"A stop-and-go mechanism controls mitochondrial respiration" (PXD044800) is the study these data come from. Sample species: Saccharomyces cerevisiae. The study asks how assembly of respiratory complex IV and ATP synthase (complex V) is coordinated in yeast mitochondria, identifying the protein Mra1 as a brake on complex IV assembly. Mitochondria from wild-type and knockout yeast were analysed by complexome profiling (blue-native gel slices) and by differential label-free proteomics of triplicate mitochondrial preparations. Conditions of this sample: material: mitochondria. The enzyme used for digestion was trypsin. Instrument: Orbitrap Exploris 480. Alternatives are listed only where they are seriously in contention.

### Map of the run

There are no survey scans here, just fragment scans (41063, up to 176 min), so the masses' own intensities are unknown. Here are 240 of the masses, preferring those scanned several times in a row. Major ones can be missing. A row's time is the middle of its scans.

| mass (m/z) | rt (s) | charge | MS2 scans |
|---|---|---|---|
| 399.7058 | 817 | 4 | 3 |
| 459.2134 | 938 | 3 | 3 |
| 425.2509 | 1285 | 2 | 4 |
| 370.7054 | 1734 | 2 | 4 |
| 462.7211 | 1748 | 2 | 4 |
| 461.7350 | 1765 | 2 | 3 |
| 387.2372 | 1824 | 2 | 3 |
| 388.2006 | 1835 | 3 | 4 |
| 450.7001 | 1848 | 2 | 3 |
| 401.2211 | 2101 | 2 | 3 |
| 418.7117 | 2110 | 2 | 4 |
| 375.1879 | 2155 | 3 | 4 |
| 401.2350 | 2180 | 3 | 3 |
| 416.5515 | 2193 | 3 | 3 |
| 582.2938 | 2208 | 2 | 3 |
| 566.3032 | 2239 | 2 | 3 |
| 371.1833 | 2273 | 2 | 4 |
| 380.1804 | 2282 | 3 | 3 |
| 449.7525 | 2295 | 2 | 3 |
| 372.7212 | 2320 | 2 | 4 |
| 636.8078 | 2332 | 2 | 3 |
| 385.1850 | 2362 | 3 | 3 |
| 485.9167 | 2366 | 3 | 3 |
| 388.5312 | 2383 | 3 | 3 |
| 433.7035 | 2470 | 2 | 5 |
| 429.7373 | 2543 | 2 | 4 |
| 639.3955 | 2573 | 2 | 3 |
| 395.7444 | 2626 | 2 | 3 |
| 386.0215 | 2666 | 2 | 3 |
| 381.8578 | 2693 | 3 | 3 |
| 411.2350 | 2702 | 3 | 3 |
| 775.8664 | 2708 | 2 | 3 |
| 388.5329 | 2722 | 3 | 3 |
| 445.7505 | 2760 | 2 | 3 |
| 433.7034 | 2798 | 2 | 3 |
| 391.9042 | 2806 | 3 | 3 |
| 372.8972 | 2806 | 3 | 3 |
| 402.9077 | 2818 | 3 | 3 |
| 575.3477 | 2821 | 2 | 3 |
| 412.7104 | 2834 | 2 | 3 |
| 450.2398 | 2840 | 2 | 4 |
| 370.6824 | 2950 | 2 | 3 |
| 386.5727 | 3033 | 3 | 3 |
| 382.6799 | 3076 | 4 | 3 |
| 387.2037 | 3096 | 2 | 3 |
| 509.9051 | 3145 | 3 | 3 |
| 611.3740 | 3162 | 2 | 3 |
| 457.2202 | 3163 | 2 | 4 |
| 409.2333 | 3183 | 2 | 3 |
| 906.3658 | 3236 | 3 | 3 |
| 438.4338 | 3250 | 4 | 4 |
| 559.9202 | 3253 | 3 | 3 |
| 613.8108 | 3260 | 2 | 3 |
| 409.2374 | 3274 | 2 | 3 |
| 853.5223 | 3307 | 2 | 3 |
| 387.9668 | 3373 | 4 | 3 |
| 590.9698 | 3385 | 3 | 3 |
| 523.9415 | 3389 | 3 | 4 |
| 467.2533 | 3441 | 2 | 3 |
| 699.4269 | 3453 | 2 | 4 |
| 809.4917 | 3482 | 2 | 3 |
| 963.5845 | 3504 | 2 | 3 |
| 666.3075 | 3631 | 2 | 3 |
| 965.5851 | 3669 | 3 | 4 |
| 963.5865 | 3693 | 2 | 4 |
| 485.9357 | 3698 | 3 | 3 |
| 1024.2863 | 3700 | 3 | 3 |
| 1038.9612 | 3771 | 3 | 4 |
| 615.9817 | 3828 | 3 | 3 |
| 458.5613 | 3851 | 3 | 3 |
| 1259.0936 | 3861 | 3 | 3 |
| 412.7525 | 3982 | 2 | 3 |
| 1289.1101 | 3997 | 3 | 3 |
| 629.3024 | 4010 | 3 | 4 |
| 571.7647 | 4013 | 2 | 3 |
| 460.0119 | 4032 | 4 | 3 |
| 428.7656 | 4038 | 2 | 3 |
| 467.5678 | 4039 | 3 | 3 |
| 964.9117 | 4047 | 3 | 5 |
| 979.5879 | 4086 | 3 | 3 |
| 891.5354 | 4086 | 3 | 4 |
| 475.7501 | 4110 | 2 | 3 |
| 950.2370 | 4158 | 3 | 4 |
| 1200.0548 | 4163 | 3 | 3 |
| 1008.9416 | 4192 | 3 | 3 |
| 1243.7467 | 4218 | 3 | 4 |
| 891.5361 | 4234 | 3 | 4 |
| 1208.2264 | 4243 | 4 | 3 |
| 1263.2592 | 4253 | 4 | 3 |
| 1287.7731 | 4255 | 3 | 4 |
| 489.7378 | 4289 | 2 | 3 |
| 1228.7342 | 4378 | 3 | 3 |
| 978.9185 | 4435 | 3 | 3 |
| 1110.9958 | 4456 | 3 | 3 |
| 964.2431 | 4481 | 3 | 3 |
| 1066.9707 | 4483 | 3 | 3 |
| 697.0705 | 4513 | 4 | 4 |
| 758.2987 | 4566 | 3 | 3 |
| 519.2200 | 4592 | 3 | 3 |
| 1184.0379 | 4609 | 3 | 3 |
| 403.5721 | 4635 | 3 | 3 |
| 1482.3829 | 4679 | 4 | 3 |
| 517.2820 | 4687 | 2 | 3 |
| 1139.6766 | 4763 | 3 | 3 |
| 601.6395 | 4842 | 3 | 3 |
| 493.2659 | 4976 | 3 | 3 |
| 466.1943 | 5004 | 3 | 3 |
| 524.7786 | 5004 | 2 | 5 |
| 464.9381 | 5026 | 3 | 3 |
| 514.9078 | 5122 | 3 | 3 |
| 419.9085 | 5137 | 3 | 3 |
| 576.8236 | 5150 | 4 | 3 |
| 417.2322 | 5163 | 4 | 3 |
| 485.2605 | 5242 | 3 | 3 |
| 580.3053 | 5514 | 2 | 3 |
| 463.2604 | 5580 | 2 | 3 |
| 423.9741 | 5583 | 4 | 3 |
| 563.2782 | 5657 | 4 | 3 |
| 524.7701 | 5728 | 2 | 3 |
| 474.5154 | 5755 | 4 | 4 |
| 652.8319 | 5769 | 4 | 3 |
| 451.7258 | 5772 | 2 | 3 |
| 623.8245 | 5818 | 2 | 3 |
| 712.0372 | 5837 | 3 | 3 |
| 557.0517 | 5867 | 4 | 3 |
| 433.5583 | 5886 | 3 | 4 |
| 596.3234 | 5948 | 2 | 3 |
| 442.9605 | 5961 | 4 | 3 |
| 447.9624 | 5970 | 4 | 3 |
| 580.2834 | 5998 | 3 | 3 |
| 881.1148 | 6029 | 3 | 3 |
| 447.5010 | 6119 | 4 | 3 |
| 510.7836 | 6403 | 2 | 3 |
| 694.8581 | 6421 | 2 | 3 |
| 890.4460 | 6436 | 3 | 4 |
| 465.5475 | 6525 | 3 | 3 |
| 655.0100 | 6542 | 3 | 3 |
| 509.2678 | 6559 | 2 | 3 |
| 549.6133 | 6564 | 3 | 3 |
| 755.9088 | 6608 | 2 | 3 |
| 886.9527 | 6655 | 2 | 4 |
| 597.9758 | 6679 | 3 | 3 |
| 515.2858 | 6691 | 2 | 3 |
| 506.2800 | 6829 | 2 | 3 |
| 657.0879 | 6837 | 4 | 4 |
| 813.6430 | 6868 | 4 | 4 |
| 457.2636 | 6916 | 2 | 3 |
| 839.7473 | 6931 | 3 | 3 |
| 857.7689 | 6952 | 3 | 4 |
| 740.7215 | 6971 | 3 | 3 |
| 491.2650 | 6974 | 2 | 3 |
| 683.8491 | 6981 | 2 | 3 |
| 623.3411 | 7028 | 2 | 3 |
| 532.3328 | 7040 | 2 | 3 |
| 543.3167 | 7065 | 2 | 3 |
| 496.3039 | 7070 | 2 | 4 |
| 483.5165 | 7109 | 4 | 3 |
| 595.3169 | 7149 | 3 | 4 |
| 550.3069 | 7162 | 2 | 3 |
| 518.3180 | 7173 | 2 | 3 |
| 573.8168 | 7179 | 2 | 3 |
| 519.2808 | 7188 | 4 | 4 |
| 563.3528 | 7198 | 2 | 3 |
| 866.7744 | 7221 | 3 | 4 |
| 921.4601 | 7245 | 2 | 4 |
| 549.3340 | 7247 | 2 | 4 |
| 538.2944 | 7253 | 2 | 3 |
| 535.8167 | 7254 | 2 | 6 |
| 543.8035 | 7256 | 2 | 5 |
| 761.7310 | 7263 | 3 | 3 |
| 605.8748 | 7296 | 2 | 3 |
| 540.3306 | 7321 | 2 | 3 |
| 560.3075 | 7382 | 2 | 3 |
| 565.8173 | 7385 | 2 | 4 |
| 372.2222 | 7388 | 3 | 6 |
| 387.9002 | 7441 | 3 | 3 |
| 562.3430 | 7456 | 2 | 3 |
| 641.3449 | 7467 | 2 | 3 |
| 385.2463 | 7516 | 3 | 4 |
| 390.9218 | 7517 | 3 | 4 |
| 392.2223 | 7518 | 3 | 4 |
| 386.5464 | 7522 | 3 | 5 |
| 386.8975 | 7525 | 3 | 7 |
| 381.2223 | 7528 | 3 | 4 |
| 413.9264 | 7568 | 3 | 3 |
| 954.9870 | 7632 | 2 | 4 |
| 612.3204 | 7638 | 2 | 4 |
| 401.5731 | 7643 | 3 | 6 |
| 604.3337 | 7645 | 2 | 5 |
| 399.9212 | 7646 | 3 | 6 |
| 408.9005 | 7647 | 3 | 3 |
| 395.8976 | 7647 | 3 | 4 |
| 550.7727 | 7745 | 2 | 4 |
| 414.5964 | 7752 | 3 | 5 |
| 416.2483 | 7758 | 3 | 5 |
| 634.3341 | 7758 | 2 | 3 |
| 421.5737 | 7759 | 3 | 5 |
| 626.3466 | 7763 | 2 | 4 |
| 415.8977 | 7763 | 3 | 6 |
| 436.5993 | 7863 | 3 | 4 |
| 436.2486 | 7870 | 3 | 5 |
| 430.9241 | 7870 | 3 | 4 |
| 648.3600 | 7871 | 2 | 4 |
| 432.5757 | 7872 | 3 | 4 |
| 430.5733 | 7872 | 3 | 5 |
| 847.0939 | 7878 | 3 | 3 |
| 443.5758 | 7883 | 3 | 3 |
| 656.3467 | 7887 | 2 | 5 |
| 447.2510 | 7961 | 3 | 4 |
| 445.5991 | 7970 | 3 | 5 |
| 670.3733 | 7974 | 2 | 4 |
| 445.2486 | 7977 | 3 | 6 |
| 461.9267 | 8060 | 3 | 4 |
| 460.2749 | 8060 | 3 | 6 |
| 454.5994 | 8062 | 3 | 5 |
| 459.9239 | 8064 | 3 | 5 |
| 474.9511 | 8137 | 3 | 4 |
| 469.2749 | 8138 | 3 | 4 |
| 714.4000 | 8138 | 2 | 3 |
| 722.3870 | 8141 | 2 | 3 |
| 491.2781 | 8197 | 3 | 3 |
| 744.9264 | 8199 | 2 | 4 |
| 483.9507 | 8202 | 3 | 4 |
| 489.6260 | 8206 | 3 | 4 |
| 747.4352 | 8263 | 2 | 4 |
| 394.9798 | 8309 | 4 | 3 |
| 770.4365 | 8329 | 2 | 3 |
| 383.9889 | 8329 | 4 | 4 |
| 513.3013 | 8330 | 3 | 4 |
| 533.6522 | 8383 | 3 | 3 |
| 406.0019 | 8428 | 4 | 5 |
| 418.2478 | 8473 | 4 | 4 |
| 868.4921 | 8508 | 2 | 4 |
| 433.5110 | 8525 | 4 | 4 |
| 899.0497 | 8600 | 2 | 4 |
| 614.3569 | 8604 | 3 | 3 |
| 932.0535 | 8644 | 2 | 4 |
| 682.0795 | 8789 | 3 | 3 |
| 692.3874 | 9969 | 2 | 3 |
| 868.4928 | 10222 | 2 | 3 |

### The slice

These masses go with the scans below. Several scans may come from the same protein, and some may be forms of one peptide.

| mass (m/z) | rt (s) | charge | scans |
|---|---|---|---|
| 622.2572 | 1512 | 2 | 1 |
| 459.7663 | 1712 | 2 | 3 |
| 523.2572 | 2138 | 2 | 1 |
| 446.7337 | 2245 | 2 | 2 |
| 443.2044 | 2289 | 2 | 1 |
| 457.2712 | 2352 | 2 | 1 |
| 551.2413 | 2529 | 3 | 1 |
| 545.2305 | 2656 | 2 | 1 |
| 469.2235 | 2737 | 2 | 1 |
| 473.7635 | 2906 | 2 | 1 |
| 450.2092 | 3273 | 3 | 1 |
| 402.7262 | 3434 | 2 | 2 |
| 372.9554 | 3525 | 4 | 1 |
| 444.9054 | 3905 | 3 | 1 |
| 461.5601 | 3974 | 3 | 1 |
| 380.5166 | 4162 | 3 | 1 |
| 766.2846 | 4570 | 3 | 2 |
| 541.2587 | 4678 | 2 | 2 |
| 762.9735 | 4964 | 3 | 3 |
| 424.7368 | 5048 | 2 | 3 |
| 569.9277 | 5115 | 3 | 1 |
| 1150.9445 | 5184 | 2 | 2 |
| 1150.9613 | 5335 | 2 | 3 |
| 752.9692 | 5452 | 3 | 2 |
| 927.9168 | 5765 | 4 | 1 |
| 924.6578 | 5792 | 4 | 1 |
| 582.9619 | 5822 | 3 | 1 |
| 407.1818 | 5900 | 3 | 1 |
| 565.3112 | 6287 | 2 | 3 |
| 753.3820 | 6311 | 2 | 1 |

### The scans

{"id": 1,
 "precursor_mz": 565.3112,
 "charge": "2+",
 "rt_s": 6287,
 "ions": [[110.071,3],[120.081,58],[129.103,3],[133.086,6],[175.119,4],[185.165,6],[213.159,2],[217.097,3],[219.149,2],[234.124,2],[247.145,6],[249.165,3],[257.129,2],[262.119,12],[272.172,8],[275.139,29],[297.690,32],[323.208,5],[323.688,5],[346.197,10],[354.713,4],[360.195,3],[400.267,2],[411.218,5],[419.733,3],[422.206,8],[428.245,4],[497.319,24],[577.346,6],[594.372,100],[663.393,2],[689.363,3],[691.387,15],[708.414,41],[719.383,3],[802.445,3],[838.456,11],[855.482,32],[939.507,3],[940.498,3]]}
Interpreted peaks:
y1+ +R: 175.119
y2+ +P: 272.172
y3+ +K: 400.267
y4+ +P: 497.319
y4++: 249.165
y5+ +P: 594.372
y5++: 297.690
y6+ +N: 708.414
y6++: 354.713
y7+ +F: 855.482
y7++: 428.245
b2+ +[Formyl]-FV: 275.139
b3+ +F: 422.206
y5-NH3+: 577.346
y6-NH3+: 691.387
y6-NH3++: 346.197
y7-NH3+: 838.456
y7-NH3++: 419.733
b2-H2O+: 257.129
a2+: 247.145
int FN-CO: 234.124
int FN: 262.119
int PPK: 323.208
imm(F): 120.081
Best match: [Formyl]-FVFNPPKPR
Confidence in the match: highly likely, 85%
Other candidates: nothing close
Source protein: Cytochrome c1, heme protein, mitochondrial (CYT1, P07143)

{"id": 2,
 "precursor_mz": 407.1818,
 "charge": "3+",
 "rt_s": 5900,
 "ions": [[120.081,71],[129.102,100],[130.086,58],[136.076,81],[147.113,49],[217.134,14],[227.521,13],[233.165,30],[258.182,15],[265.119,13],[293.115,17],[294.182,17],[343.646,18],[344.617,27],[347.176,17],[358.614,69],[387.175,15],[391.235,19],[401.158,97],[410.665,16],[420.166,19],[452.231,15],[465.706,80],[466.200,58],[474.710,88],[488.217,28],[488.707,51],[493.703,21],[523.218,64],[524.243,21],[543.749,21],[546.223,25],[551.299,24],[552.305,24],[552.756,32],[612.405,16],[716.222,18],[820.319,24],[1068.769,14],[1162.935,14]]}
Interpreted peaks:
y1+ +K: 147.113
y2+ +F: 294.182
y3+ +P: 391.235
y7++: 474.710
y8++ +V: 524.243
y9++ +G: 552.756
b6+: 716.222
y1-H2O+: 129.102
y1-NH3+: 130.086
y7-H2O++: 465.706
y7-NH3++: 466.200
y9-H2O++: 543.749
imm(F): 120.081
imm(Y): 136.076
Best match: DGVYENIPFK with a calcium ion in place of two protons (+37.947 Da); the site is not settled
Confidence in the match: highly likely, 90%
Other candidates: nothing close
Source protein: Cytochrome c oxidase subunit 8, mitochondrial (COX8, P04039)

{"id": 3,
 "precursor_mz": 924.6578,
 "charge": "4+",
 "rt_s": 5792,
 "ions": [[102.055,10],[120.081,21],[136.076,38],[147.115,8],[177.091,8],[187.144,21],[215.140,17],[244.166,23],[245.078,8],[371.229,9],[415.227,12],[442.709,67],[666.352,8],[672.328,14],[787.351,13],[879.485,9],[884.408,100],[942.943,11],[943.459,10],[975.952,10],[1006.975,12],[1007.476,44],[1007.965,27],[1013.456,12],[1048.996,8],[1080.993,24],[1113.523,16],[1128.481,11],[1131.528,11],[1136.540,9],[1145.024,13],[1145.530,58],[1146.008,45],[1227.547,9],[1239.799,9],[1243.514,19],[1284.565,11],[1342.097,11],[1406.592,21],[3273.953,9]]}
Interpreted peaks:
y1+ +K: 147.115
y2+ +P: 244.166
y4+ +GN: 415.227
y6+ +EQ: 672.328
y7+ +D: 787.351
y8+ +P: 884.408
y8++: 442.709
y9+ +E: 1013.456
y10+ +D: 1128.481
y11+ +D: 1243.514
y12+ +Y: 1406.592
b2+ +TL: 215.140
b4+ +VG: 371.229
b17++: 942.943
b18++ +E: 1007.476
b19++ +F: 1080.993
b20++ +E: 1145.530
b22++ +YD: 1284.565
b23++ +D: 1342.097
a2+: 187.144
int DE: 245.078
imm(E): 102.055
imm(F): 120.081
imm(Y): 136.076
Best match: TLVGVSHTNEEVRN[Deamidated]M[Oxidation]AEEFEYDDEPDEQGNPK
Confidence in the match: about even, 45%
Other candidates: TLVGVSHTN[Deamidated]EEVRNM[Oxidation]AEEFEYDDEPDEQGNPK (less likely, 35%)
Source protein: Cytochrome c1, heme protein, mitochondrial (CYT1, P07143), if the peptide is right

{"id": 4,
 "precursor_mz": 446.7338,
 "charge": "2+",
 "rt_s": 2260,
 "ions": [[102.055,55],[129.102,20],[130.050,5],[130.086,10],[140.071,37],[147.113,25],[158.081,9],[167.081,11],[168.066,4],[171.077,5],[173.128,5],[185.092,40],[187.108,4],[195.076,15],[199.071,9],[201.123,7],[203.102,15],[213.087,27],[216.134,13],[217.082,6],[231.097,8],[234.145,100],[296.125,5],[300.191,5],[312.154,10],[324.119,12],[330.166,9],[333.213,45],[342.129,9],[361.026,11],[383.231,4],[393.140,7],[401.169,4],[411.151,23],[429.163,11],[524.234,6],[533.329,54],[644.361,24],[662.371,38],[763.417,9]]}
Interpreted peaks:
y1+ +K: 147.113
y2+ +S: 234.145
y3+ +V: 333.213
y5+ +SL: 533.329
y6+ +E: 662.371
y7+ +T: 763.417
b2+ +ET: 231.097
y1-H2O+: 129.102
y1-NH3+: 130.086
y2-H2O+: 216.134
y6-H2O+: 644.361
b2-H2O+: 213.087
b3-H2O+: 342.129
b4-H2O+: 429.163
a1+: 102.055
a2+: 203.102
int SL-CO: 173.128
int VS: 187.108
int ES-H2O: 199.071
int SL: 201.123
int ES: 217.082
int SLV: 300.191
int ESL-H2O: 312.154
int ESL: 330.166
Best match: ETESLVSK
Confidence in the match: almost certain, 99%
Other candidates: nothing close
Source protein: ATP synthase subunit d, mitochondrial (ATP7, P30902)

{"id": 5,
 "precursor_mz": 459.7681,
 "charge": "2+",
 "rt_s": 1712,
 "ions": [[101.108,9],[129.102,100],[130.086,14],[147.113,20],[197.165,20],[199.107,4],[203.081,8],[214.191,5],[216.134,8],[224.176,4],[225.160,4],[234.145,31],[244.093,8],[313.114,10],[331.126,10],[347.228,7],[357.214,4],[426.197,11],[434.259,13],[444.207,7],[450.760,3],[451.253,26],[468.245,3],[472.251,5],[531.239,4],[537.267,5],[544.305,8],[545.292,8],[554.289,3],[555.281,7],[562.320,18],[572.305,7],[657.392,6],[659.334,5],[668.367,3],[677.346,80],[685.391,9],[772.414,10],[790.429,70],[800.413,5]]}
Interpreted peaks:
y1+ +K: 147.113
y2+ +S: 234.145
y3+ +L: 347.228
y4+ +S: 434.259
y5+ +Q: 562.320
y6+ +D: 677.346
y7+ +I: 790.429
b3+ +KID: 357.214
b5+ +QS: 572.305
b6+ +L: 685.391
b7+ +S: 772.414
y1-H2O+: 129.102
y1-NH3+: 130.086
y2-H2O+: 216.134
y5-H2O+: 544.305
y5-NH3+: 545.292
y6-H2O+: 659.334
b2-H2O+: 224.176
b2-NH3+: 225.160
b4-NH3+: 468.245
b5-H2O+: 554.289
b5-NH3+: 555.281
b6-NH3+: 668.367
a1+: 101.108
a2+: 214.191
a6+: 657.392
p-H2O++: 450.760
p-NH3++: 451.253
int DQ: 244.093
int DQS-H2O: 313.114
int DQS: 331.126
int IDQS: 444.207
Best match: KIDQSLSK
Confidence in the match: almost certain, 99%
Other candidates: nothing close
Source protein: Small ribosomal subunit protein bS18m (RSM18, P40033)

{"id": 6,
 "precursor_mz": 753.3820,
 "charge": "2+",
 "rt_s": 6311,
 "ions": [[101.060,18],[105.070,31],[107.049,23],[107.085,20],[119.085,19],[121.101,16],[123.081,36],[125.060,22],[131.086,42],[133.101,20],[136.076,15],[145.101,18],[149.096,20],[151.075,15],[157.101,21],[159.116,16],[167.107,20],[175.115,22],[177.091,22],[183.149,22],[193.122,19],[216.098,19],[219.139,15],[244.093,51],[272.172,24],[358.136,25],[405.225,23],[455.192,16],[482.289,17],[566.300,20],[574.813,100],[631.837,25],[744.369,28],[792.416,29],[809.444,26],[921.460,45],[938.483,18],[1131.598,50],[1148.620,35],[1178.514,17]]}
Interpreted peaks:
y2+ +PR: 272.172
y6+: 809.444
y6++: 405.225
y7+ +E: 938.483
y9+ +PL: 1148.620
y9++: 574.813
y10++ +N: 631.837
b3+ +[Formyl]-SGA: 244.093
b4+ +N: 358.136
b5+ +P: 455.192
y4-NH3+: 482.289
y6-NH3+: 792.416
y7-NH3+: 921.460
y9-NH3+: 1131.598
y9-NH3++: 566.300
a3+: 216.098
p-H2O++: 744.369
imm(Y): 136.076
Best match: [Formyl]-SGANPLEFYARPR
Confidence in the match: highly likely, 85%
Other candidates: nothing close
Source protein: Small ribosomal subunit protein bS18m (RSM18, P40033)

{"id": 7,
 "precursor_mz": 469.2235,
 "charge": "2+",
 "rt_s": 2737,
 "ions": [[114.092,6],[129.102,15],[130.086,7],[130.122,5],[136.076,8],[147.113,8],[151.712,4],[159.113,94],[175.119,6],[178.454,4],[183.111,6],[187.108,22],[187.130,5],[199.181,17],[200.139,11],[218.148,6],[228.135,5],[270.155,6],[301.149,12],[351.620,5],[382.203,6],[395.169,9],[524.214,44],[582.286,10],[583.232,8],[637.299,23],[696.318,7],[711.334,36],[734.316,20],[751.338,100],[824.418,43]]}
Interpreted peaks:
y1+ +R: 175.119
y3+ +M[Dioxidation]G: 395.169
y4+ +E: 524.214
y5+ +I: 637.299
y6+ +N: 751.338
b2+ +SV: 187.108
b3+ +N: 301.149
y6-NH3+: 734.316
a2+: 159.113
int NI-CO: 200.139
int NI: 228.135
Best match: SVNIEM[Dioxidation]GR
Confidence in the match: highly likely, 90%
Other candidates: nothing close
Source protein: Small ribosomal subunit protein bS18m (RSM18, P40033)

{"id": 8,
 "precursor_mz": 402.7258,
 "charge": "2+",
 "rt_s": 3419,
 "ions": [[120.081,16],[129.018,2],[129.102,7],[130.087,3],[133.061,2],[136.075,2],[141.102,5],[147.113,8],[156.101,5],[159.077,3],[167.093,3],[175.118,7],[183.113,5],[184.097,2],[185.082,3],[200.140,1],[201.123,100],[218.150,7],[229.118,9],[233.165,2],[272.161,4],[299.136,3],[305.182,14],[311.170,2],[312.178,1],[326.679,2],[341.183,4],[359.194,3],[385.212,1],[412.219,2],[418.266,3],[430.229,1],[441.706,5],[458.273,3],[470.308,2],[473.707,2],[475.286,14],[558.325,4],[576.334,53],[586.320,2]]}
Interpreted peaks:
y1+ +K: 147.113
y2+ +A: 218.150
y3+ +S: 305.182
y4+ +L: 418.266
y5+ +G: 475.286
y6+ +T: 576.334
b2+ +DI: 229.118
y1-H2O+: 129.102
y1-NH3+: 130.087
y2-H2O+: 200.140
y6-H2O+: 558.325
a2+: 201.123
int TG: 159.077
int ITG: 272.161
int TGLS: 359.194
Best match: DITGLSAK
Confidence in the match: almost certain, 99%
Other candidates: nothing close
Source protein: Small ribosomal subunit protein bS18m (RSM18, P40033)

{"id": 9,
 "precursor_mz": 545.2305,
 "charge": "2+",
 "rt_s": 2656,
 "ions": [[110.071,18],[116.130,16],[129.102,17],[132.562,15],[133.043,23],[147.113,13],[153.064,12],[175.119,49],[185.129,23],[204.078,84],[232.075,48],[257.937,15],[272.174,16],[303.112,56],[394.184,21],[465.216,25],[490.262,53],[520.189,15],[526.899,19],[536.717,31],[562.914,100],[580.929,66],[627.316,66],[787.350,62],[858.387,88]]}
Interpreted peaks:
y1+ +R: 175.119
y4+ +SLD: 490.262
y5+ +H: 627.316
y6+ +C[Carbamidomethyl]: 787.350
y7+ +A: 858.387
y8++ +A: 465.216
b2+ +C[Carbamidomethyl]A: 232.075
b3+ +A: 303.112
a1+: 133.043
a2+: 204.078
p-NH3++: 536.717
imm(H): 110.071
Best match: C[Carbamidomethyl]AAC[Carbamidomethyl]HSLDR
Confidence in the match: almost certain, 99%
Other candidates: nothing close
Source protein: Cytochrome c1, heme protein, mitochondrial (CYT1, P07143)

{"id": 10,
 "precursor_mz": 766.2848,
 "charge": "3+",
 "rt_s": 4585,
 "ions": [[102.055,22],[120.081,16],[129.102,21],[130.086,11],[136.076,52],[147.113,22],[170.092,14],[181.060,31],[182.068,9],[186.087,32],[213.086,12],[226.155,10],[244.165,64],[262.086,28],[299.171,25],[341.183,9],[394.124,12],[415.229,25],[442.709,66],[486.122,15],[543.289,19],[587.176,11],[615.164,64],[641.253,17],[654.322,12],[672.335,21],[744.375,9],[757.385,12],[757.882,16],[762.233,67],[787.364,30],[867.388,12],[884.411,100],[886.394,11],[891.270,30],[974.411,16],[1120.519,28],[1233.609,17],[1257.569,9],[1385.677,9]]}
Interpreted peaks:
y1+ +K: 147.113
y2+ +P: 244.165
y4+ +GN: 415.229
y5+ +Q: 543.289
y6+ +E: 672.335
y7+ +D: 787.364
y8+ +P: 884.411
y8++: 442.709
b2+ +NM[Oxidation]: 262.086
b4+ +AE[Cation:Al]: 486.122
b5+ +E: 615.164
b6+ +F: 762.233
b7+ +E: 891.270
y1-H2O+: 129.102
y1-NH3+: 130.086
y2-H2O+: 226.155
y3-NH3+: 341.183
y6-H2O+: 654.322
y8-NH3+: 867.388
int QG: 186.087
int PD: 213.086
int YDD: 394.124
int PDEQGN: 641.253
imm(E): 102.055
imm(F): 120.081
imm(Y): 136.076
Best match: NM[Oxidation]AEEFEYDDEPDEQGNPK + an aluminium ion in place of three protons (+23.958 Da) (site open)
Confidence in the match: highly likely, 90%
Other candidates: nothing close
Source protein: Cytochrome c1, heme protein, mitochondrial (CYT1, P07143)

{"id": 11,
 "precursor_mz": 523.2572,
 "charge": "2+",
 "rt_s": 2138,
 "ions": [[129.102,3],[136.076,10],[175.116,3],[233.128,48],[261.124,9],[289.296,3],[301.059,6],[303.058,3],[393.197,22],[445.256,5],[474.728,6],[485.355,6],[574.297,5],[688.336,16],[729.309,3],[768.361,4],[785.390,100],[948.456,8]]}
Interpreted peaks:
y1+ +R: 175.116
y4+ +QAA: 445.256
y5+ +E: 574.297
y6+ +N: 688.336
y7+ +P: 785.390
y7++: 393.197
y8+ +Y: 948.456
y8++: 474.728
b2+ +PY: 261.124
b6+: 729.309
y7-NH3+: 768.361
a2+: 233.128
imm(Y): 136.076
Best match: PYPNEQAAR
Confidence in the match: almost certain, 99%
Other candidates: nothing close
Source protein: Cytochrome c1, heme protein, mitochondrial (CYT1, P07143)

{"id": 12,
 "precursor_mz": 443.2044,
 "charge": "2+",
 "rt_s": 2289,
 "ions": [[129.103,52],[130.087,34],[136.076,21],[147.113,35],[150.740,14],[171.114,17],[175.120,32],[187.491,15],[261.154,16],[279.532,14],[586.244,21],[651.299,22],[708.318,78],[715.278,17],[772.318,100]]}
Interpreted peaks:
y1+ +K: 147.113
y4+ +M[Oxidation]YE: 586.244
y6+ +GE: 772.318
b2+ +IG: 171.114
y1-H2O+: 129.103
y1-NH3+: 130.087
y5-CH4SO+: 651.299
y6-CH4SO+: 708.318
imm(Y): 136.076
Best match: IGEM[Oxidation]YEK
Confidence in the match: almost certain, 98%
Other candidates: nothing close
Source protein: Protein MRG3-like (YKL133C, P36066)

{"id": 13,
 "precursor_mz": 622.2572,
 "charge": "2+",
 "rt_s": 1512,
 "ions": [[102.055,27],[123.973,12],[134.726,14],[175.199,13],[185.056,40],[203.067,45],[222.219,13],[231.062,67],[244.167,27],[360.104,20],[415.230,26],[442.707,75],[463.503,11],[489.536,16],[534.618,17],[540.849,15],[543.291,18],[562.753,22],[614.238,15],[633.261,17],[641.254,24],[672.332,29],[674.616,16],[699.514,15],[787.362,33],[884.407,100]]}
Relative to scan 10, the neutral mass is about 1053.33 Da lighter. Recurring here: that scan's y2+, y4+, y5+, y6+, y7+, y8+ and y8++.
Interpreted peaks:
y2+ +PK: 244.167
y4+ +GN: 415.230
y5+ +Q: 543.291
y6+ +E: 672.332
y7+ +D: 787.362
y8+ +P: 884.407
y8++: 442.707
b2+ +DD: 231.062
b3+ +E: 360.104
a2+: 203.067
int PDEQGN: 641.254
imm(E): 102.055
Best match: DDEPDEQGNPK
Confidence in the match: almost certain, 99%
Other candidates: nothing close
Source protein: Cytochrome c1, heme protein, mitochondrial (CYT1, P07143)

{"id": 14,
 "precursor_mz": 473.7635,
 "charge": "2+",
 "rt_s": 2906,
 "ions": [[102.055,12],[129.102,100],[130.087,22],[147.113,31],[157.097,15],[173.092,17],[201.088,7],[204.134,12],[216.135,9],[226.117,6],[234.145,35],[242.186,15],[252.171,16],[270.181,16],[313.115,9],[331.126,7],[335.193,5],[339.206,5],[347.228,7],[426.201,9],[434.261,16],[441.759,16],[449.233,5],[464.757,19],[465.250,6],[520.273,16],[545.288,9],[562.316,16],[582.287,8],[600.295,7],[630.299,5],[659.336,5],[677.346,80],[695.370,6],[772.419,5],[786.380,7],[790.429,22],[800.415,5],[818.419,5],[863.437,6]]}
Against scan 5, the neutral mass is about 27.99 Da heavier. The peaks in common include that scan's y1+, y2+, y3+, y4+, y5+, y6+ and y7+. Moved by the same mass: scan 5's b5+ to 600.295, b7+ to 800.415.
Interpreted peaks:
y1+ +K: 147.113
y2+ +S: 234.145
y3+ +L: 347.228
y4+ +S: 434.261
y5+ +Q: 562.316
y6+ +D: 677.346
y7+ +I: 790.429
b1+ +[Formyl]-K: 157.097
b2+ +I: 270.181
b5+ +DQS: 600.295
b7+ +LS: 800.415
y1-NH3+: 130.087
y2-H2O+: 216.135
y5-NH3+: 545.288
y6-H2O+: 659.336
y7-H2O+: 772.419
b2-H2O+: 252.171
b5-H2O+: 582.287
b6-H2O+: 695.370
a1+: 129.102
a2+: 242.186
p-H2O++: 464.757
p-NH3++: 465.250
int DQS-H2O: 313.115
int DQS: 331.126
Best match: [Formyl]-KIDQSLSK
Confidence in the match: highly likely, 90%
Other candidates: nothing close
Source protein: Small ribosomal subunit protein bS18m (RSM18, P40033)

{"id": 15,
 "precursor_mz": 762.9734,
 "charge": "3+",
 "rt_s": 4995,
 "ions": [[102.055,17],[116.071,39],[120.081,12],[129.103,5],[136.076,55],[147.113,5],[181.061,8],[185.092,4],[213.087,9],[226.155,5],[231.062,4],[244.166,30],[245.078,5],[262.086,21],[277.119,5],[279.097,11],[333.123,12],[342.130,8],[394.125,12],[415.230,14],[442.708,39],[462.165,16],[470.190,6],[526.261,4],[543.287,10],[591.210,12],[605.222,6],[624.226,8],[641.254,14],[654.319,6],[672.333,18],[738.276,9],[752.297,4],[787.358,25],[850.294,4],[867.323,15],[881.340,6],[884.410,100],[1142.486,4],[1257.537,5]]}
Against scan 10, the neutral mass is about 9.93 Da lighter. Recurring here: that scan's y1+, y2+, y4+, y5+, y6+, y7+, y8+ and y8++.
Interpreted peaks:
y1+ +K: 147.113
y2+ +P: 244.166
y4+ +GN: 415.230
y5+ +Q: 543.287
y6+ +E: 672.333
y7+ +D: 787.358
y8+ +P: 884.410
y8++: 442.708
y10+ +DE[Methyl]: 1142.486
b2+ +NM[Oxidation]: 262.086
b3+ +A: 333.123
b4+ +E: 462.165
b5+ +E: 591.210
b6+ +F: 738.276
b7+ +E: 867.323
y1-H2O+: 129.103
y2-H2O+: 226.155
y5-NH3+: 526.261
y6-H2O+: 654.319
b7-NH3+: 850.294
int PD-CO: 185.092
int PD: 213.087
int DD: 231.062
int DE: 245.078
int EF: 277.119
int YD: 279.097
int PDE: 342.130
int YDD: 394.125
int PDEQ: 470.190
int PDEQGN: 641.254
imm(E): 102.055
imm(F): 120.081
imm(Y): 136.076
Best match: NM[Oxidation]AEEFEYDDE[Methyl]PDEQGNPK
Confidence in the match: about even, 55%
Other candidates: NM[Oxidation]AEEFEYDD[Methyl]EPDEQGNPK (less likely, 25%); NM[Oxidation]AEEFEYD[Methyl]DEPDEQGNPK (less likely, 5%)
Source protein: Cytochrome c1, heme protein, mitochondrial (CYT1, P07143)

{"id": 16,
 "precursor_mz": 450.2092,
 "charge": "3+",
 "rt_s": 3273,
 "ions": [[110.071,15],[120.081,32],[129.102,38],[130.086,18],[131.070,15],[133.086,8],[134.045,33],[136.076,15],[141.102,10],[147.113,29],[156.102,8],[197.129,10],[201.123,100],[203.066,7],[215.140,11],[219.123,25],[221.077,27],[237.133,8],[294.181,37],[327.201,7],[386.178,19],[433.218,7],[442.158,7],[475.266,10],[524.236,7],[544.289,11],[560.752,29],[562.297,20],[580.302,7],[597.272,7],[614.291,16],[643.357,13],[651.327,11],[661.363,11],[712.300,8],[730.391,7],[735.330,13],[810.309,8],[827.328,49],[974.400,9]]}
Interpreted peaks:
y1+ +K: 147.113
y2+ +F: 294.181
y4+ +DD: 524.236
y6+ +PN: 735.330
y9++ +NRD: 560.752
b5+: 614.291
y1-H2O+: 129.102
y1-NH3+: 130.086
a2+: 201.123
int NRD: 386.178
int DPND: 442.158
imm(F): 120.081
Best match: DINRDPNDDFK
Confidence in the match: almost certain, 99%
Other candidates: nothing close
Source protein: Mitochondrial inner membrane i-AAA protease supercomplex subunit MGR3 (MGR3, Q04472)

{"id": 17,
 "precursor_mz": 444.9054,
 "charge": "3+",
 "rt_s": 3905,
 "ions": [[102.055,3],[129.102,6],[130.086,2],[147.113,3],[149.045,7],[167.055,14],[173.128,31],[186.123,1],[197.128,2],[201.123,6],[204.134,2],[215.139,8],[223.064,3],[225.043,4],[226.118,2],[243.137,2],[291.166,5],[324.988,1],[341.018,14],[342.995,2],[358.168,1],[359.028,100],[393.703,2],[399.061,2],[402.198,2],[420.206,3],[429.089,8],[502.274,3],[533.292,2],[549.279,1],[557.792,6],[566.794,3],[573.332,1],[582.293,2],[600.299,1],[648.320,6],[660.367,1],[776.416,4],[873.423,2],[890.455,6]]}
Interpreted peaks:
y1+ +K: 147.113
y2+ +G: 204.134
y3+ +S: 291.166
y4+ +E: 420.206
y5+ +I: 533.292
y6+ +D: 648.320
y7+ +K: 776.416
y8+ +N: 890.455
y9++ +I: 502.274
y10++ +E: 566.794
b2+ +SL: 201.123
y1-H2O+: 129.102
y1-NH3+: 130.086
y2-H2O+: 186.123
y4-H2O+: 402.198
y8-NH3+: 873.423
y10-H2O++: 557.792
a2+: 173.128
int NKD: 358.168
imm(E): 102.055
Best match: SLEINKDIESGK
Confidence in the match: almost certain, 99%
Other candidates: nothing close
Source protein: Mitochondrial inner membrane i-AAA protease supercomplex subunit MGR3 (MGR3, Q04472)

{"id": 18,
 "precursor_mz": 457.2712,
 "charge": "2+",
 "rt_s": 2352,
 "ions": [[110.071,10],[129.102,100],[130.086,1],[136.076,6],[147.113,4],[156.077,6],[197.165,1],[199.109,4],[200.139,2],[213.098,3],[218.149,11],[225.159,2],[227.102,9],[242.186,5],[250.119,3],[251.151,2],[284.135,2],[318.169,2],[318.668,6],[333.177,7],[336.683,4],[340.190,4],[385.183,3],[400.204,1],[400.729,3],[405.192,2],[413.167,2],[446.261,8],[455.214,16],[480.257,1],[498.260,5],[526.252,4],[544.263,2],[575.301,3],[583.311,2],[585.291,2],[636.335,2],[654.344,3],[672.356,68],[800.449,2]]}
Interpreted peaks:
y1+ +K: 147.113
y2+ +A: 218.149
y3+ +D: 333.177
y4+ +I: 446.261
y5+ +E: 575.301
y6+ +P: 672.356
y6++: 336.683
y7+ +K: 800.449
y7++: 400.729
b2+ +IK: 242.186
y1-H2O+: 129.102
y1-NH3+: 130.086
y2-H2O+: 200.139
y6-H2O+: 654.344
b2-NH3+: 225.159
b6-NH3++: 340.190
int PEID: 455.214
int PEIDA: 526.252
Best match: IKPEIDAK
Confidence in the match: almost certain, 99%
Other candidates: nothing close
Source protein: ATP synthase subunit d, mitochondrial (ATP7, P30902)

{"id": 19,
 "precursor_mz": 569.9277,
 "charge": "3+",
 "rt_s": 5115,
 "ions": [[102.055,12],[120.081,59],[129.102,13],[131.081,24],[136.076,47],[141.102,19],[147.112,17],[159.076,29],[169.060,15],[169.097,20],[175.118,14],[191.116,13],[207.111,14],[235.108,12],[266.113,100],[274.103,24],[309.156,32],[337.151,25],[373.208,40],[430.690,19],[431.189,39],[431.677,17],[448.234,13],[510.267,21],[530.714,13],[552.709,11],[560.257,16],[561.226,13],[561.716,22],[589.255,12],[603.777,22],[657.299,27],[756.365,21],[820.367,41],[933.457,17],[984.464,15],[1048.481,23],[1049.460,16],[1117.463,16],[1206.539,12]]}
Interpreted peaks:
y1+ +K: 147.112
y3+ +PE: 373.208
y4+ +H: 510.267
y5+ +M[Oxidation]: 657.299
y6+ +Y: 820.367
y7+ +L: 933.457
y8+ +D: 1048.481
y9++ +A: 560.257
y10+ +S: 1206.539
y10++: 603.777
b6+: 589.255
y1-H2O+: 129.102
y6-CH4SO+: 756.365
b2-H2O+: 169.060
b3-H2O+: 266.113
b4-H2O+: 337.151
a1+: 102.055
a2+: 159.076
int PA-CO: 141.102
int PA: 169.097
int FS-CO: 207.111
int FS: 235.108
int SAD: 274.103
imm(F): 120.081
imm(Y): 136.076
Best match: EGPAFSADLYM[Oxidation]HPEK
Confidence in the match: almost certain, 99%
Other candidates: nothing close
Source protein: Small ribosomal subunit protein mS35 (RSM24, Q03976)

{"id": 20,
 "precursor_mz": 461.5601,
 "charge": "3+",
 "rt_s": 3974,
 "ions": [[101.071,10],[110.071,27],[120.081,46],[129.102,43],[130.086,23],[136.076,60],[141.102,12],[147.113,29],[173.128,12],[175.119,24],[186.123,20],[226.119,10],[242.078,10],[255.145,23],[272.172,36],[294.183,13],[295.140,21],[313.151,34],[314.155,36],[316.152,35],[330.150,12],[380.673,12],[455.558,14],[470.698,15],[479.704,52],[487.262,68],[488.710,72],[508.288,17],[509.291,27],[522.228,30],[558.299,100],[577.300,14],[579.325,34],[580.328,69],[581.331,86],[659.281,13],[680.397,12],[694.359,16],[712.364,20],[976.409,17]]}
Interpreted peaks:
y1+ +K: 147.113
y2+ +F: 294.183
b4+: 522.228
b5+ +H: 659.281
b5++: 330.150
b6++ +T: 380.673
b8+ +TD: 976.409
b8++: 488.710
y1-H2O+: 129.102
y1-NH3+: 130.086
b8-H2O++: 479.704
p-H2O+++: 455.558
imm(H): 110.071
imm(F): 120.081
imm(Y): 136.076
Best match: SRYDHTTDIFK
Confidence in the match: almost certain, 99%
Other candidates: nothing close
Source protein: Small ribosomal subunit protein mS35 (RSM24, Q03976)

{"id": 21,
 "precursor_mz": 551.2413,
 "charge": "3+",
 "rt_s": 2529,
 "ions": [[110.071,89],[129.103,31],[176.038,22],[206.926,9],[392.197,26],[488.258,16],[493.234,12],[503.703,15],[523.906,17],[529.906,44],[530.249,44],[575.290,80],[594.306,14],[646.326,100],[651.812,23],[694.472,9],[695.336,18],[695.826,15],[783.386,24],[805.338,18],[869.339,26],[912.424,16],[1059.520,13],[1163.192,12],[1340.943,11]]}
Interpreted peaks:
y4+: 488.258
y5+ +S: 575.290
y6+ +A: 646.326
y7+ +H: 783.386
y7++: 392.197
y8+ +E: 912.424
y9++ +F: 530.249
y10++ +K: 594.306
y11++ +D: 651.812
y12++ +S: 695.336
b1+ +[Formyl]-M[Oxidation]: 176.038
b7+: 869.339
b8++ +H: 503.703
b7-CH4SO+: 805.338
imm(H): 110.071
Best match: [Formyl]-M[Oxidation]SSDKFEHASQNAR
Confidence in the match: highly likely, 85%
Other candidates: nothing close
Source protein: Small ribosomal subunit protein mS35 (RSM24, Q03976)

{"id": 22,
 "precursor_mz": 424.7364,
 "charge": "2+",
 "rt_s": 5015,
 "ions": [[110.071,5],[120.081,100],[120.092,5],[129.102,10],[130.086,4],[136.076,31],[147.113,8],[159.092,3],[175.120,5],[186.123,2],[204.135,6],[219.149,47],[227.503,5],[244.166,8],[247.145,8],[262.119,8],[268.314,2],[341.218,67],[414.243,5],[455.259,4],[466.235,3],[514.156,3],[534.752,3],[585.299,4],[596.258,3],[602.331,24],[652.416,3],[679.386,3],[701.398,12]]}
Interpreted peaks:
y1+ +K: 147.113
y2+ +P: 244.166
y3+ +P: 341.218
y4+ +N: 455.259
y5+ +F: 602.331
y6+ +V: 701.398
b2+ +FV: 247.145
y1-H2O+: 129.102
y1-NH3+: 130.086
y5-NH3+: 585.299
a2+: 219.149
int FN: 262.119
imm(F): 120.081
Best match: FVFNPPK
Confidence in the match: almost certain, 99%
Other candidates: nothing close
Source protein: Cytochrome c1, heme protein, mitochondrial (CYT1, P07143)

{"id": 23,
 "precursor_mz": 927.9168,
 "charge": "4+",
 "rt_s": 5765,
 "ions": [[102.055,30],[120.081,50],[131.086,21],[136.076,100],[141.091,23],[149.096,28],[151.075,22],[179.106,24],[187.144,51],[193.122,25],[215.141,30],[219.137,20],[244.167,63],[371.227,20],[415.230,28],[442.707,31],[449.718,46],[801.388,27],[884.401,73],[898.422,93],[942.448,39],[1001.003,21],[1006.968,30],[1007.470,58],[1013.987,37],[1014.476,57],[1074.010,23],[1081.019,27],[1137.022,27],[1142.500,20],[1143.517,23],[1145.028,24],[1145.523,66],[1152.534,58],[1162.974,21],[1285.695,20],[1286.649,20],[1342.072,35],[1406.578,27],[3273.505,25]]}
Interpreted peaks: none made
Best match: no confident match

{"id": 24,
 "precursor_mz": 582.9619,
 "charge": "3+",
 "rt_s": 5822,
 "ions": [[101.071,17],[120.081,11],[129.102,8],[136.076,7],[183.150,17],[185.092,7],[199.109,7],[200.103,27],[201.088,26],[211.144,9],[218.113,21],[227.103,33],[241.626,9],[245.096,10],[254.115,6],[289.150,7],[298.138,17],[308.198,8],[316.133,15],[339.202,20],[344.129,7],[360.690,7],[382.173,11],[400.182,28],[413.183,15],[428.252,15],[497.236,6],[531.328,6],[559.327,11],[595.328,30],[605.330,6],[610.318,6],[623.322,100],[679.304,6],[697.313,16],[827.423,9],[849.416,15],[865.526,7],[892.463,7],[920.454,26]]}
Interpreted peaks:
y2+ +QA: 218.113
y4+ +PL: 428.252
y8+: 827.423
b2+ +PM[Oxidation]: 245.096
b3+ +A: 316.133
b4+ +P: 413.183
b6+ +PL: 623.322
b8+ +PE: 849.416
b9+ +A: 920.454
y2-H2O+: 200.103
y2-NH3+: 201.088
b6-CH4SO+: 559.327
a6+: 595.328
a9+: 892.463
int PL-CO: 183.150
int PS: 185.092
int PE-CO: 199.109
int PL: 211.144
int PE: 227.103
int PEA: 298.138
int PPL: 308.198
int QPL: 339.202
int PSSQ: 400.182
int PSSQP: 497.236
int PPLPEA: 605.330
int PSSQPL: 610.318
imm(Q): 101.071
Best match: PM[Oxidation]APPLPEAPSSQPLQA
Confidence in the match: highly likely, 95%
Other candidates: nothing close
Source protein: Mitochondrial import inner membrane translocase subunit TIM17 (TIM17, P39515)

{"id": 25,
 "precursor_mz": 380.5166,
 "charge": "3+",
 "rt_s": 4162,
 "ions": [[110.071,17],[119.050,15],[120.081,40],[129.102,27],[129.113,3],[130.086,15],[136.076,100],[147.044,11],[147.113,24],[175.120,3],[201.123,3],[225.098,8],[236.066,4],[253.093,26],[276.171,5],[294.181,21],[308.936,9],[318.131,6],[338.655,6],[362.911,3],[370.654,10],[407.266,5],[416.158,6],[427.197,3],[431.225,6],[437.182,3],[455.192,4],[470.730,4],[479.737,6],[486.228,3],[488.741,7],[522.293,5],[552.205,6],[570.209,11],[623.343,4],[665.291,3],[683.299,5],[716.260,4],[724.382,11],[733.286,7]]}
Relative to scan 20, this peptide measures about 243.13 Da lighter. Recurring here: scan 20's y1+ and y2+. Moved by the same mass: scan 20's b5+ to 416.158 (b3+ here), b8+ to 733.286 (b6+ here).
Interpreted peaks:
y1+ +K: 147.113
y2+ +F: 294.181
y3+ +I: 407.266
y4+ +D: 522.293
y5+ +T: 623.343
y6+ +T: 724.382
y7++ +H: 431.225
y8++ +D: 488.741
b3+ +YDH: 416.158
b6+ +TTD: 733.286
y1-H2O+: 129.102
y1-NH3+: 130.086
y2-H2O+: 276.171
y8-H2O++: 479.737
int DH-CO: 225.098
int DH: 253.093
int TTD: 318.131
int DHTT: 455.192
imm(H): 110.071
imm(F): 120.081
imm(Y): 136.076
Best match: YDHTTDIFK
Confidence in the match: almost certain, 99%
Other candidates: nothing close
Source protein: Small ribosomal subunit protein mS35 (RSM24, Q03976)

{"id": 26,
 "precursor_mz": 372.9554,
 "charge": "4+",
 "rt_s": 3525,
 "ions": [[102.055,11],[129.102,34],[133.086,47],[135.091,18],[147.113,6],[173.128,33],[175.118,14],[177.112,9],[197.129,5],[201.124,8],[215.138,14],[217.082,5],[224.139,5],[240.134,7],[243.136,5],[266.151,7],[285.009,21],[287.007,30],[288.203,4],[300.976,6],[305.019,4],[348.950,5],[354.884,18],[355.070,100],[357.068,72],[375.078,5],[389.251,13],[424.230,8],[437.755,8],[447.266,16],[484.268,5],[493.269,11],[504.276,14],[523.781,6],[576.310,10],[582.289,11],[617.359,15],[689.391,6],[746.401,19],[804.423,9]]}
Relative to scan 17, the neutral mass is about 156.10 Da heavier. Recurring here: that scan's b2+. Moved by the same mass: scan 17's y3+ to 447.266 (y4+ here), y4+ to 576.310 (y5+ here), y5+ to 689.391 (y6+ here), y6+ to 804.423 (y7+ here).
Interpreted peaks:
y1+ +R: 175.118
y4+ +SGK: 447.266
y4++: 224.139
y5+ +E: 576.310
y6+ +I: 689.391
y7+ +D: 804.423
y9++ +NK: 523.781
b2+ +SL: 201.124
a2+: 173.128
imm(E): 102.055
Best match: SLEINKDIESGKR
Confidence in the match: almost certain, 99%
Other candidates: nothing close
Source protein: Mitochondrial inner membrane i-AAA protease supercomplex subunit MGR3 (MGR3, Q04472)

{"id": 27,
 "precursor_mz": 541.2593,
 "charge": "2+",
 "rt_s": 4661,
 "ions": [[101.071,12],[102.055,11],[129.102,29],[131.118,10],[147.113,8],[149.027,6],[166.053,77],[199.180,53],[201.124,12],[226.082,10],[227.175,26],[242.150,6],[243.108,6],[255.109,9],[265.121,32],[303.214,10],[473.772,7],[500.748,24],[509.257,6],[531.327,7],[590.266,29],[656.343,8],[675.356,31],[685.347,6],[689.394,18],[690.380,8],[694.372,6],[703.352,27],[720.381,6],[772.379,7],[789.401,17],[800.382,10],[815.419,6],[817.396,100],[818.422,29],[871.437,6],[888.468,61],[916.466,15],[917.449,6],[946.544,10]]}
Interpreted peaks:
y1+ +M[Oxidation]: 166.053
y2+ +V: 265.121
b5+: 590.266
b6+ +L: 703.352
b7+ +N: 817.396
b8+ +V: 916.466
y1-CH4SO+: 102.055
y2-CH4SO+: 201.124
b2-NH3+: 255.109
b6-H2O+: 685.347
a6+: 675.356
a7+: 789.401
a8+: 888.468
p-CH4SO++: 509.257
Best match: DRFGNLNVM[Oxidation]
Confidence in the match: almost certain, 99%
Other candidates: nothing close
Source protein: ATP synthase subunit d, mitochondrial (ATP7, P30902)

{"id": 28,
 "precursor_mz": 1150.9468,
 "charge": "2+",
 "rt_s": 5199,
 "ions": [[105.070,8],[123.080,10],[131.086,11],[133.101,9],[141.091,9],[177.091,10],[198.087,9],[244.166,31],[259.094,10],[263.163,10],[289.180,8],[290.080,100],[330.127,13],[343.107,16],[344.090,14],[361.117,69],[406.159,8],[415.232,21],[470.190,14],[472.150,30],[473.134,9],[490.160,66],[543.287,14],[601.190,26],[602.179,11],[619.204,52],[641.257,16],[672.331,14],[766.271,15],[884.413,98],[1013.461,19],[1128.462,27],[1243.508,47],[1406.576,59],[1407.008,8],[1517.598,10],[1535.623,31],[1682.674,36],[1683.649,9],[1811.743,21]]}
Relative to scan 10, the neutral mass is about 4.05 Da heavier. Recurring here: scan 10's y2+, y4+, y5+, y6+ and y8+. Shifted by that mass: scan 10's b4+ to 490.160, b5+ to 619.204, b6+ to 766.271.
Interpreted peaks:
y2+ +PK: 244.166
y4+ +GN: 415.232
y5+ +Q: 543.287
y6+ +E: 672.331
y8+ +PD: 884.413
y9+ +E: 1013.461
y10+ +D: 1128.462
y11+ +D: 1243.508
y12+ +Y: 1406.576
y13+ +E: 1535.623
y14+ +F: 1682.674
y15+ +E: 1811.743
b2+ +[Formyl]-NM[Oxidation]: 290.080
b3+ +A: 361.117
b4+ +E: 490.160
b5+ +E: 619.204
b6+ +F: 766.271
y13-H2O+: 1517.598
b3-H2O+: 343.107
b3-NH3+: 344.090
b4-H2O+: 472.150
b4-NH3+: 473.134
b5-H2O+: 601.190
b5-NH3+: 602.179
int EE: 259.094
int AEE: 330.127
int EEF: 406.159
int PDEQ: 470.190
int PDEQGN: 641.257
Best match: [Formyl]-NM[Oxidation]AEEFEYDDEPDEQGNPK
Confidence in the match: more likely than not, 70%
Other candidates: nothing close
Source protein: Cytochrome c1, heme protein, mitochondrial (CYT1, P07143), if the peptide is right

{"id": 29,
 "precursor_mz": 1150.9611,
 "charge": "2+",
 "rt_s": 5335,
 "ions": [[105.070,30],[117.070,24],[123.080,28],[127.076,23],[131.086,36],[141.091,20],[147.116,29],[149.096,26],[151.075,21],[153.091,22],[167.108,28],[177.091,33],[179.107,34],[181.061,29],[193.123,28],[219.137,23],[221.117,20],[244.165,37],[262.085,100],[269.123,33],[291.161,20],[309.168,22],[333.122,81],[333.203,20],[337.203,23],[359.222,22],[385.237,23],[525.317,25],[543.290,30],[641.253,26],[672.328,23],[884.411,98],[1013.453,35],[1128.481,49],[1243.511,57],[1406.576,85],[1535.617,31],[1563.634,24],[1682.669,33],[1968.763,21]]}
Relative to scan 10, this peptide measures about 4.08 Da heavier. Shared peaks include scan 10's b2+, y2+, y5+, y6+ and y8+.
Interpreted peaks:
y2+ +PK: 244.165
y5+ +QGN: 543.290
y6+ +E: 672.328
y8+ +PD: 884.411
y9+ +E: 1013.453
y10+ +D: 1128.481
y11+ +D: 1243.511
y12+ +Y: 1406.576
y13+ +E: 1535.617
y14+ +F: 1682.669
b2+ +NM[Oxidation]: 262.085
b3+ +A: 333.122
b3-CH4SO+: 269.123
int PDEQGN: 641.253
Best match: NM[Oxidation]AE[Methyl]E[Methyl]FEYDDEPDEQGNPK
Confidence in the match: highly likely, 90%
Other candidates: nothing close
Source protein: Cytochrome c1, heme protein, mitochondrial (CYT1, P07143)

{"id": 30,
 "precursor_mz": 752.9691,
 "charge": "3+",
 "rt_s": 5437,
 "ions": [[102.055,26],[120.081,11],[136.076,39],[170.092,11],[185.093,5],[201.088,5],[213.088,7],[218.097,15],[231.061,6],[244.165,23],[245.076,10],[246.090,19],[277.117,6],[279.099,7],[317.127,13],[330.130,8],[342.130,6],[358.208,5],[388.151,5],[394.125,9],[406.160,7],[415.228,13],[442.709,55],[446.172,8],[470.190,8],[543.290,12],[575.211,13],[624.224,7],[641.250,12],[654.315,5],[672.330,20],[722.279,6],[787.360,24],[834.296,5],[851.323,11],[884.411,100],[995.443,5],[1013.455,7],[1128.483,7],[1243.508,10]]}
Against scan 13, this peptide measures about 1013.39 Da heavier. Recurring here: scan 13's y2+, y4+, y5+, y6+, y7+, y8+ and y8++.
Interpreted peaks:
y2+ +PK: 244.165
y3+ +N: 358.208
y4+ +G: 415.228
y5+ +Q: 543.290
y6+ +E: 672.330
y7+ +D: 787.360
y8+ +P: 884.411
y8++: 442.709
y9+ +E: 1013.455
y10+ +D: 1128.483
y11+ +D: 1243.508
b2+ +NM: 246.090
b3+ +A: 317.127
b4+ +E: 446.172
b5+ +E: 575.211
b6+ +F: 722.279
b7+ +E: 851.323
y6-H2O+: 654.315
y9-H2O+: 995.443
b7-NH3+: 834.296
a2+: 218.097
int PD-CO: 185.093
int AE: 201.088
int PD: 213.088
int DD: 231.061
int DE: 245.076
int EF: 277.117
int YD: 279.099
int AEE: 330.130
int DEP: 342.130
int EEF-H2O: 388.151
int YDD: 394.125
int EEF: 406.160
int PDEQ: 470.190
int PDEQGN: 641.250
imm(E): 102.055
imm(F): 120.081
imm(Y): 136.076
Best match: NMAEEFEYDDEPDEQGNPK
Confidence in the match: almost certain, 99%
Other candidates: nothing close
Source protein: Cytochrome c1, heme protein, mitochondrial (CYT1, P07143)

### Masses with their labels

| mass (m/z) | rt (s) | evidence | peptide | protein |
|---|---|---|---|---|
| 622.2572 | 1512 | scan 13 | DDEPDEQGNPK | CYT1 |
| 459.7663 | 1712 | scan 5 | KIDQSLSK | RSM18 |
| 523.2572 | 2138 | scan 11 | PYPNEQAAR | CYT1 |
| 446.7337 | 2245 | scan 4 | ETESLVSK | ATP7 |
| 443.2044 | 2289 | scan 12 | IGEM[Oxidation]YEK | YKL133C |
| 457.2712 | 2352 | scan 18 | IKPEIDAK | ATP7 |
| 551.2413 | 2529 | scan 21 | [Formyl]-M[Oxidation]SSDKFEHASQNAR | RSM24 |
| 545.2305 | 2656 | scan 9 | C[Carbamidomethyl]AAC[Carbamidomethyl]HSLDR | CYT1 |
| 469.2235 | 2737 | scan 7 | SVNIEM[Dioxidation]GR | RSM18 |
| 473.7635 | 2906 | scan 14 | [Formyl]-KIDQSLSK | RSM18 |
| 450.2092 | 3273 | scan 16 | DINRDPNDDFK | MGR3 |
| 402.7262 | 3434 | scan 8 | DITGLSAK | RSM18 |
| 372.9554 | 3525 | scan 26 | SLEINKDIESGKR | MGR3 |
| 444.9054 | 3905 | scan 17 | SLEINKDIESGK | MGR3 |
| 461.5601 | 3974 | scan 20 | SRYDHTTDIFK | RSM24 |
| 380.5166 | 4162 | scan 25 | YDHTTDIFK | RSM24 |
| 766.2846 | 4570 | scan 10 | NM[Oxidation]AEEFEYDDEPDEQGNPK with an aluminium ion in place of three protons (+23.958 Da); the site is not settled | CYT1 |
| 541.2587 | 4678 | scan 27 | DRFGNLNVM[Oxidation] | ATP7 |
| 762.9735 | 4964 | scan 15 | NM[Oxidation]AEEFEYDDE[Methyl]PDEQGNPK (site uncertain) | CYT1 |
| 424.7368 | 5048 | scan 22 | FVFNPPK | CYT1 |
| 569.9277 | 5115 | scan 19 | EGPAFSADLYM[Oxidation]HPEK | RSM24 |
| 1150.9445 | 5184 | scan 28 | [Formyl]-NM[Oxidation]AEEFEYDDEPDEQGNPK (uncertain) | CYT1, if the peptide is right |
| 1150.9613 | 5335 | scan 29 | NM[Oxidation]AE[Methyl]E[Methyl]FEYDDEPDEQGNPK | CYT1 |
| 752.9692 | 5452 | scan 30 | NMAEEFEYDDEPDEQGNPK | CYT1 |
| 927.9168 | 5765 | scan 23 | unknown | - |
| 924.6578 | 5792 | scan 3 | TLVGVSHTNEEVRN[Deamidated]M[Oxidation]AEEFEYDDEPDEQGNPK (only a guess) | CYT1, if the peptide is right |
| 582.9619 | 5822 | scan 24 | PM[Oxidation]APPLPEAPSSQPLQA | TIM17 |
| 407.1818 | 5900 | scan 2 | DGVYENIPFK with a calcium ion in place of two protons (+37.947 Da) (unlocalised) | COX8 |
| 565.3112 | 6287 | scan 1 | [Formyl]-FVFNPPKPR | CYT1 |
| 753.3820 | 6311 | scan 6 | [Formyl]-SGANPLEFYARPR | RSM18 |

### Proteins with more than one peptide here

- Scans 1, 9, 10, 11, 13, 15, 22, 29 and 30: 6 peptides of Cytochrome c1, heme protein, mitochondrial (CYT1, P07143). These scans cover residues 101-109, 127-145, 158-166 and 300-308 of its 309 residues. Scans 3 and 28 may belong here too.
- Scans 4, 18 and 27: 3 peptides of ATP synthase subunit d, mitochondrial (ATP7, P30902). These scans cover residues 106-113, 142-149 and 166-174 of its 174 residues.
- Scans 5, 6, 7, 8 and 14: 4 peptides of Small ribosomal subunit protein bS18m (RSM18, P40033). These scans cover residues 27-34, 40-47, 85-97 and 113-120 of its 138 residues.
- Scans 16, 17 and 26: 3 peptides of Mitochondrial inner membrane i-AAA protease supercomplex subunit MGR3 (MGR3, Q04472). These scans cover residues 213-225 and 261-271 of its 501 residues.
- Scans 19, 20, 21 and 25: 4 peptides of Small ribosomal subunit protein mS35 (RSM24, Q03976). These scans cover residues 42-56 and 225-249 of its 319 residues.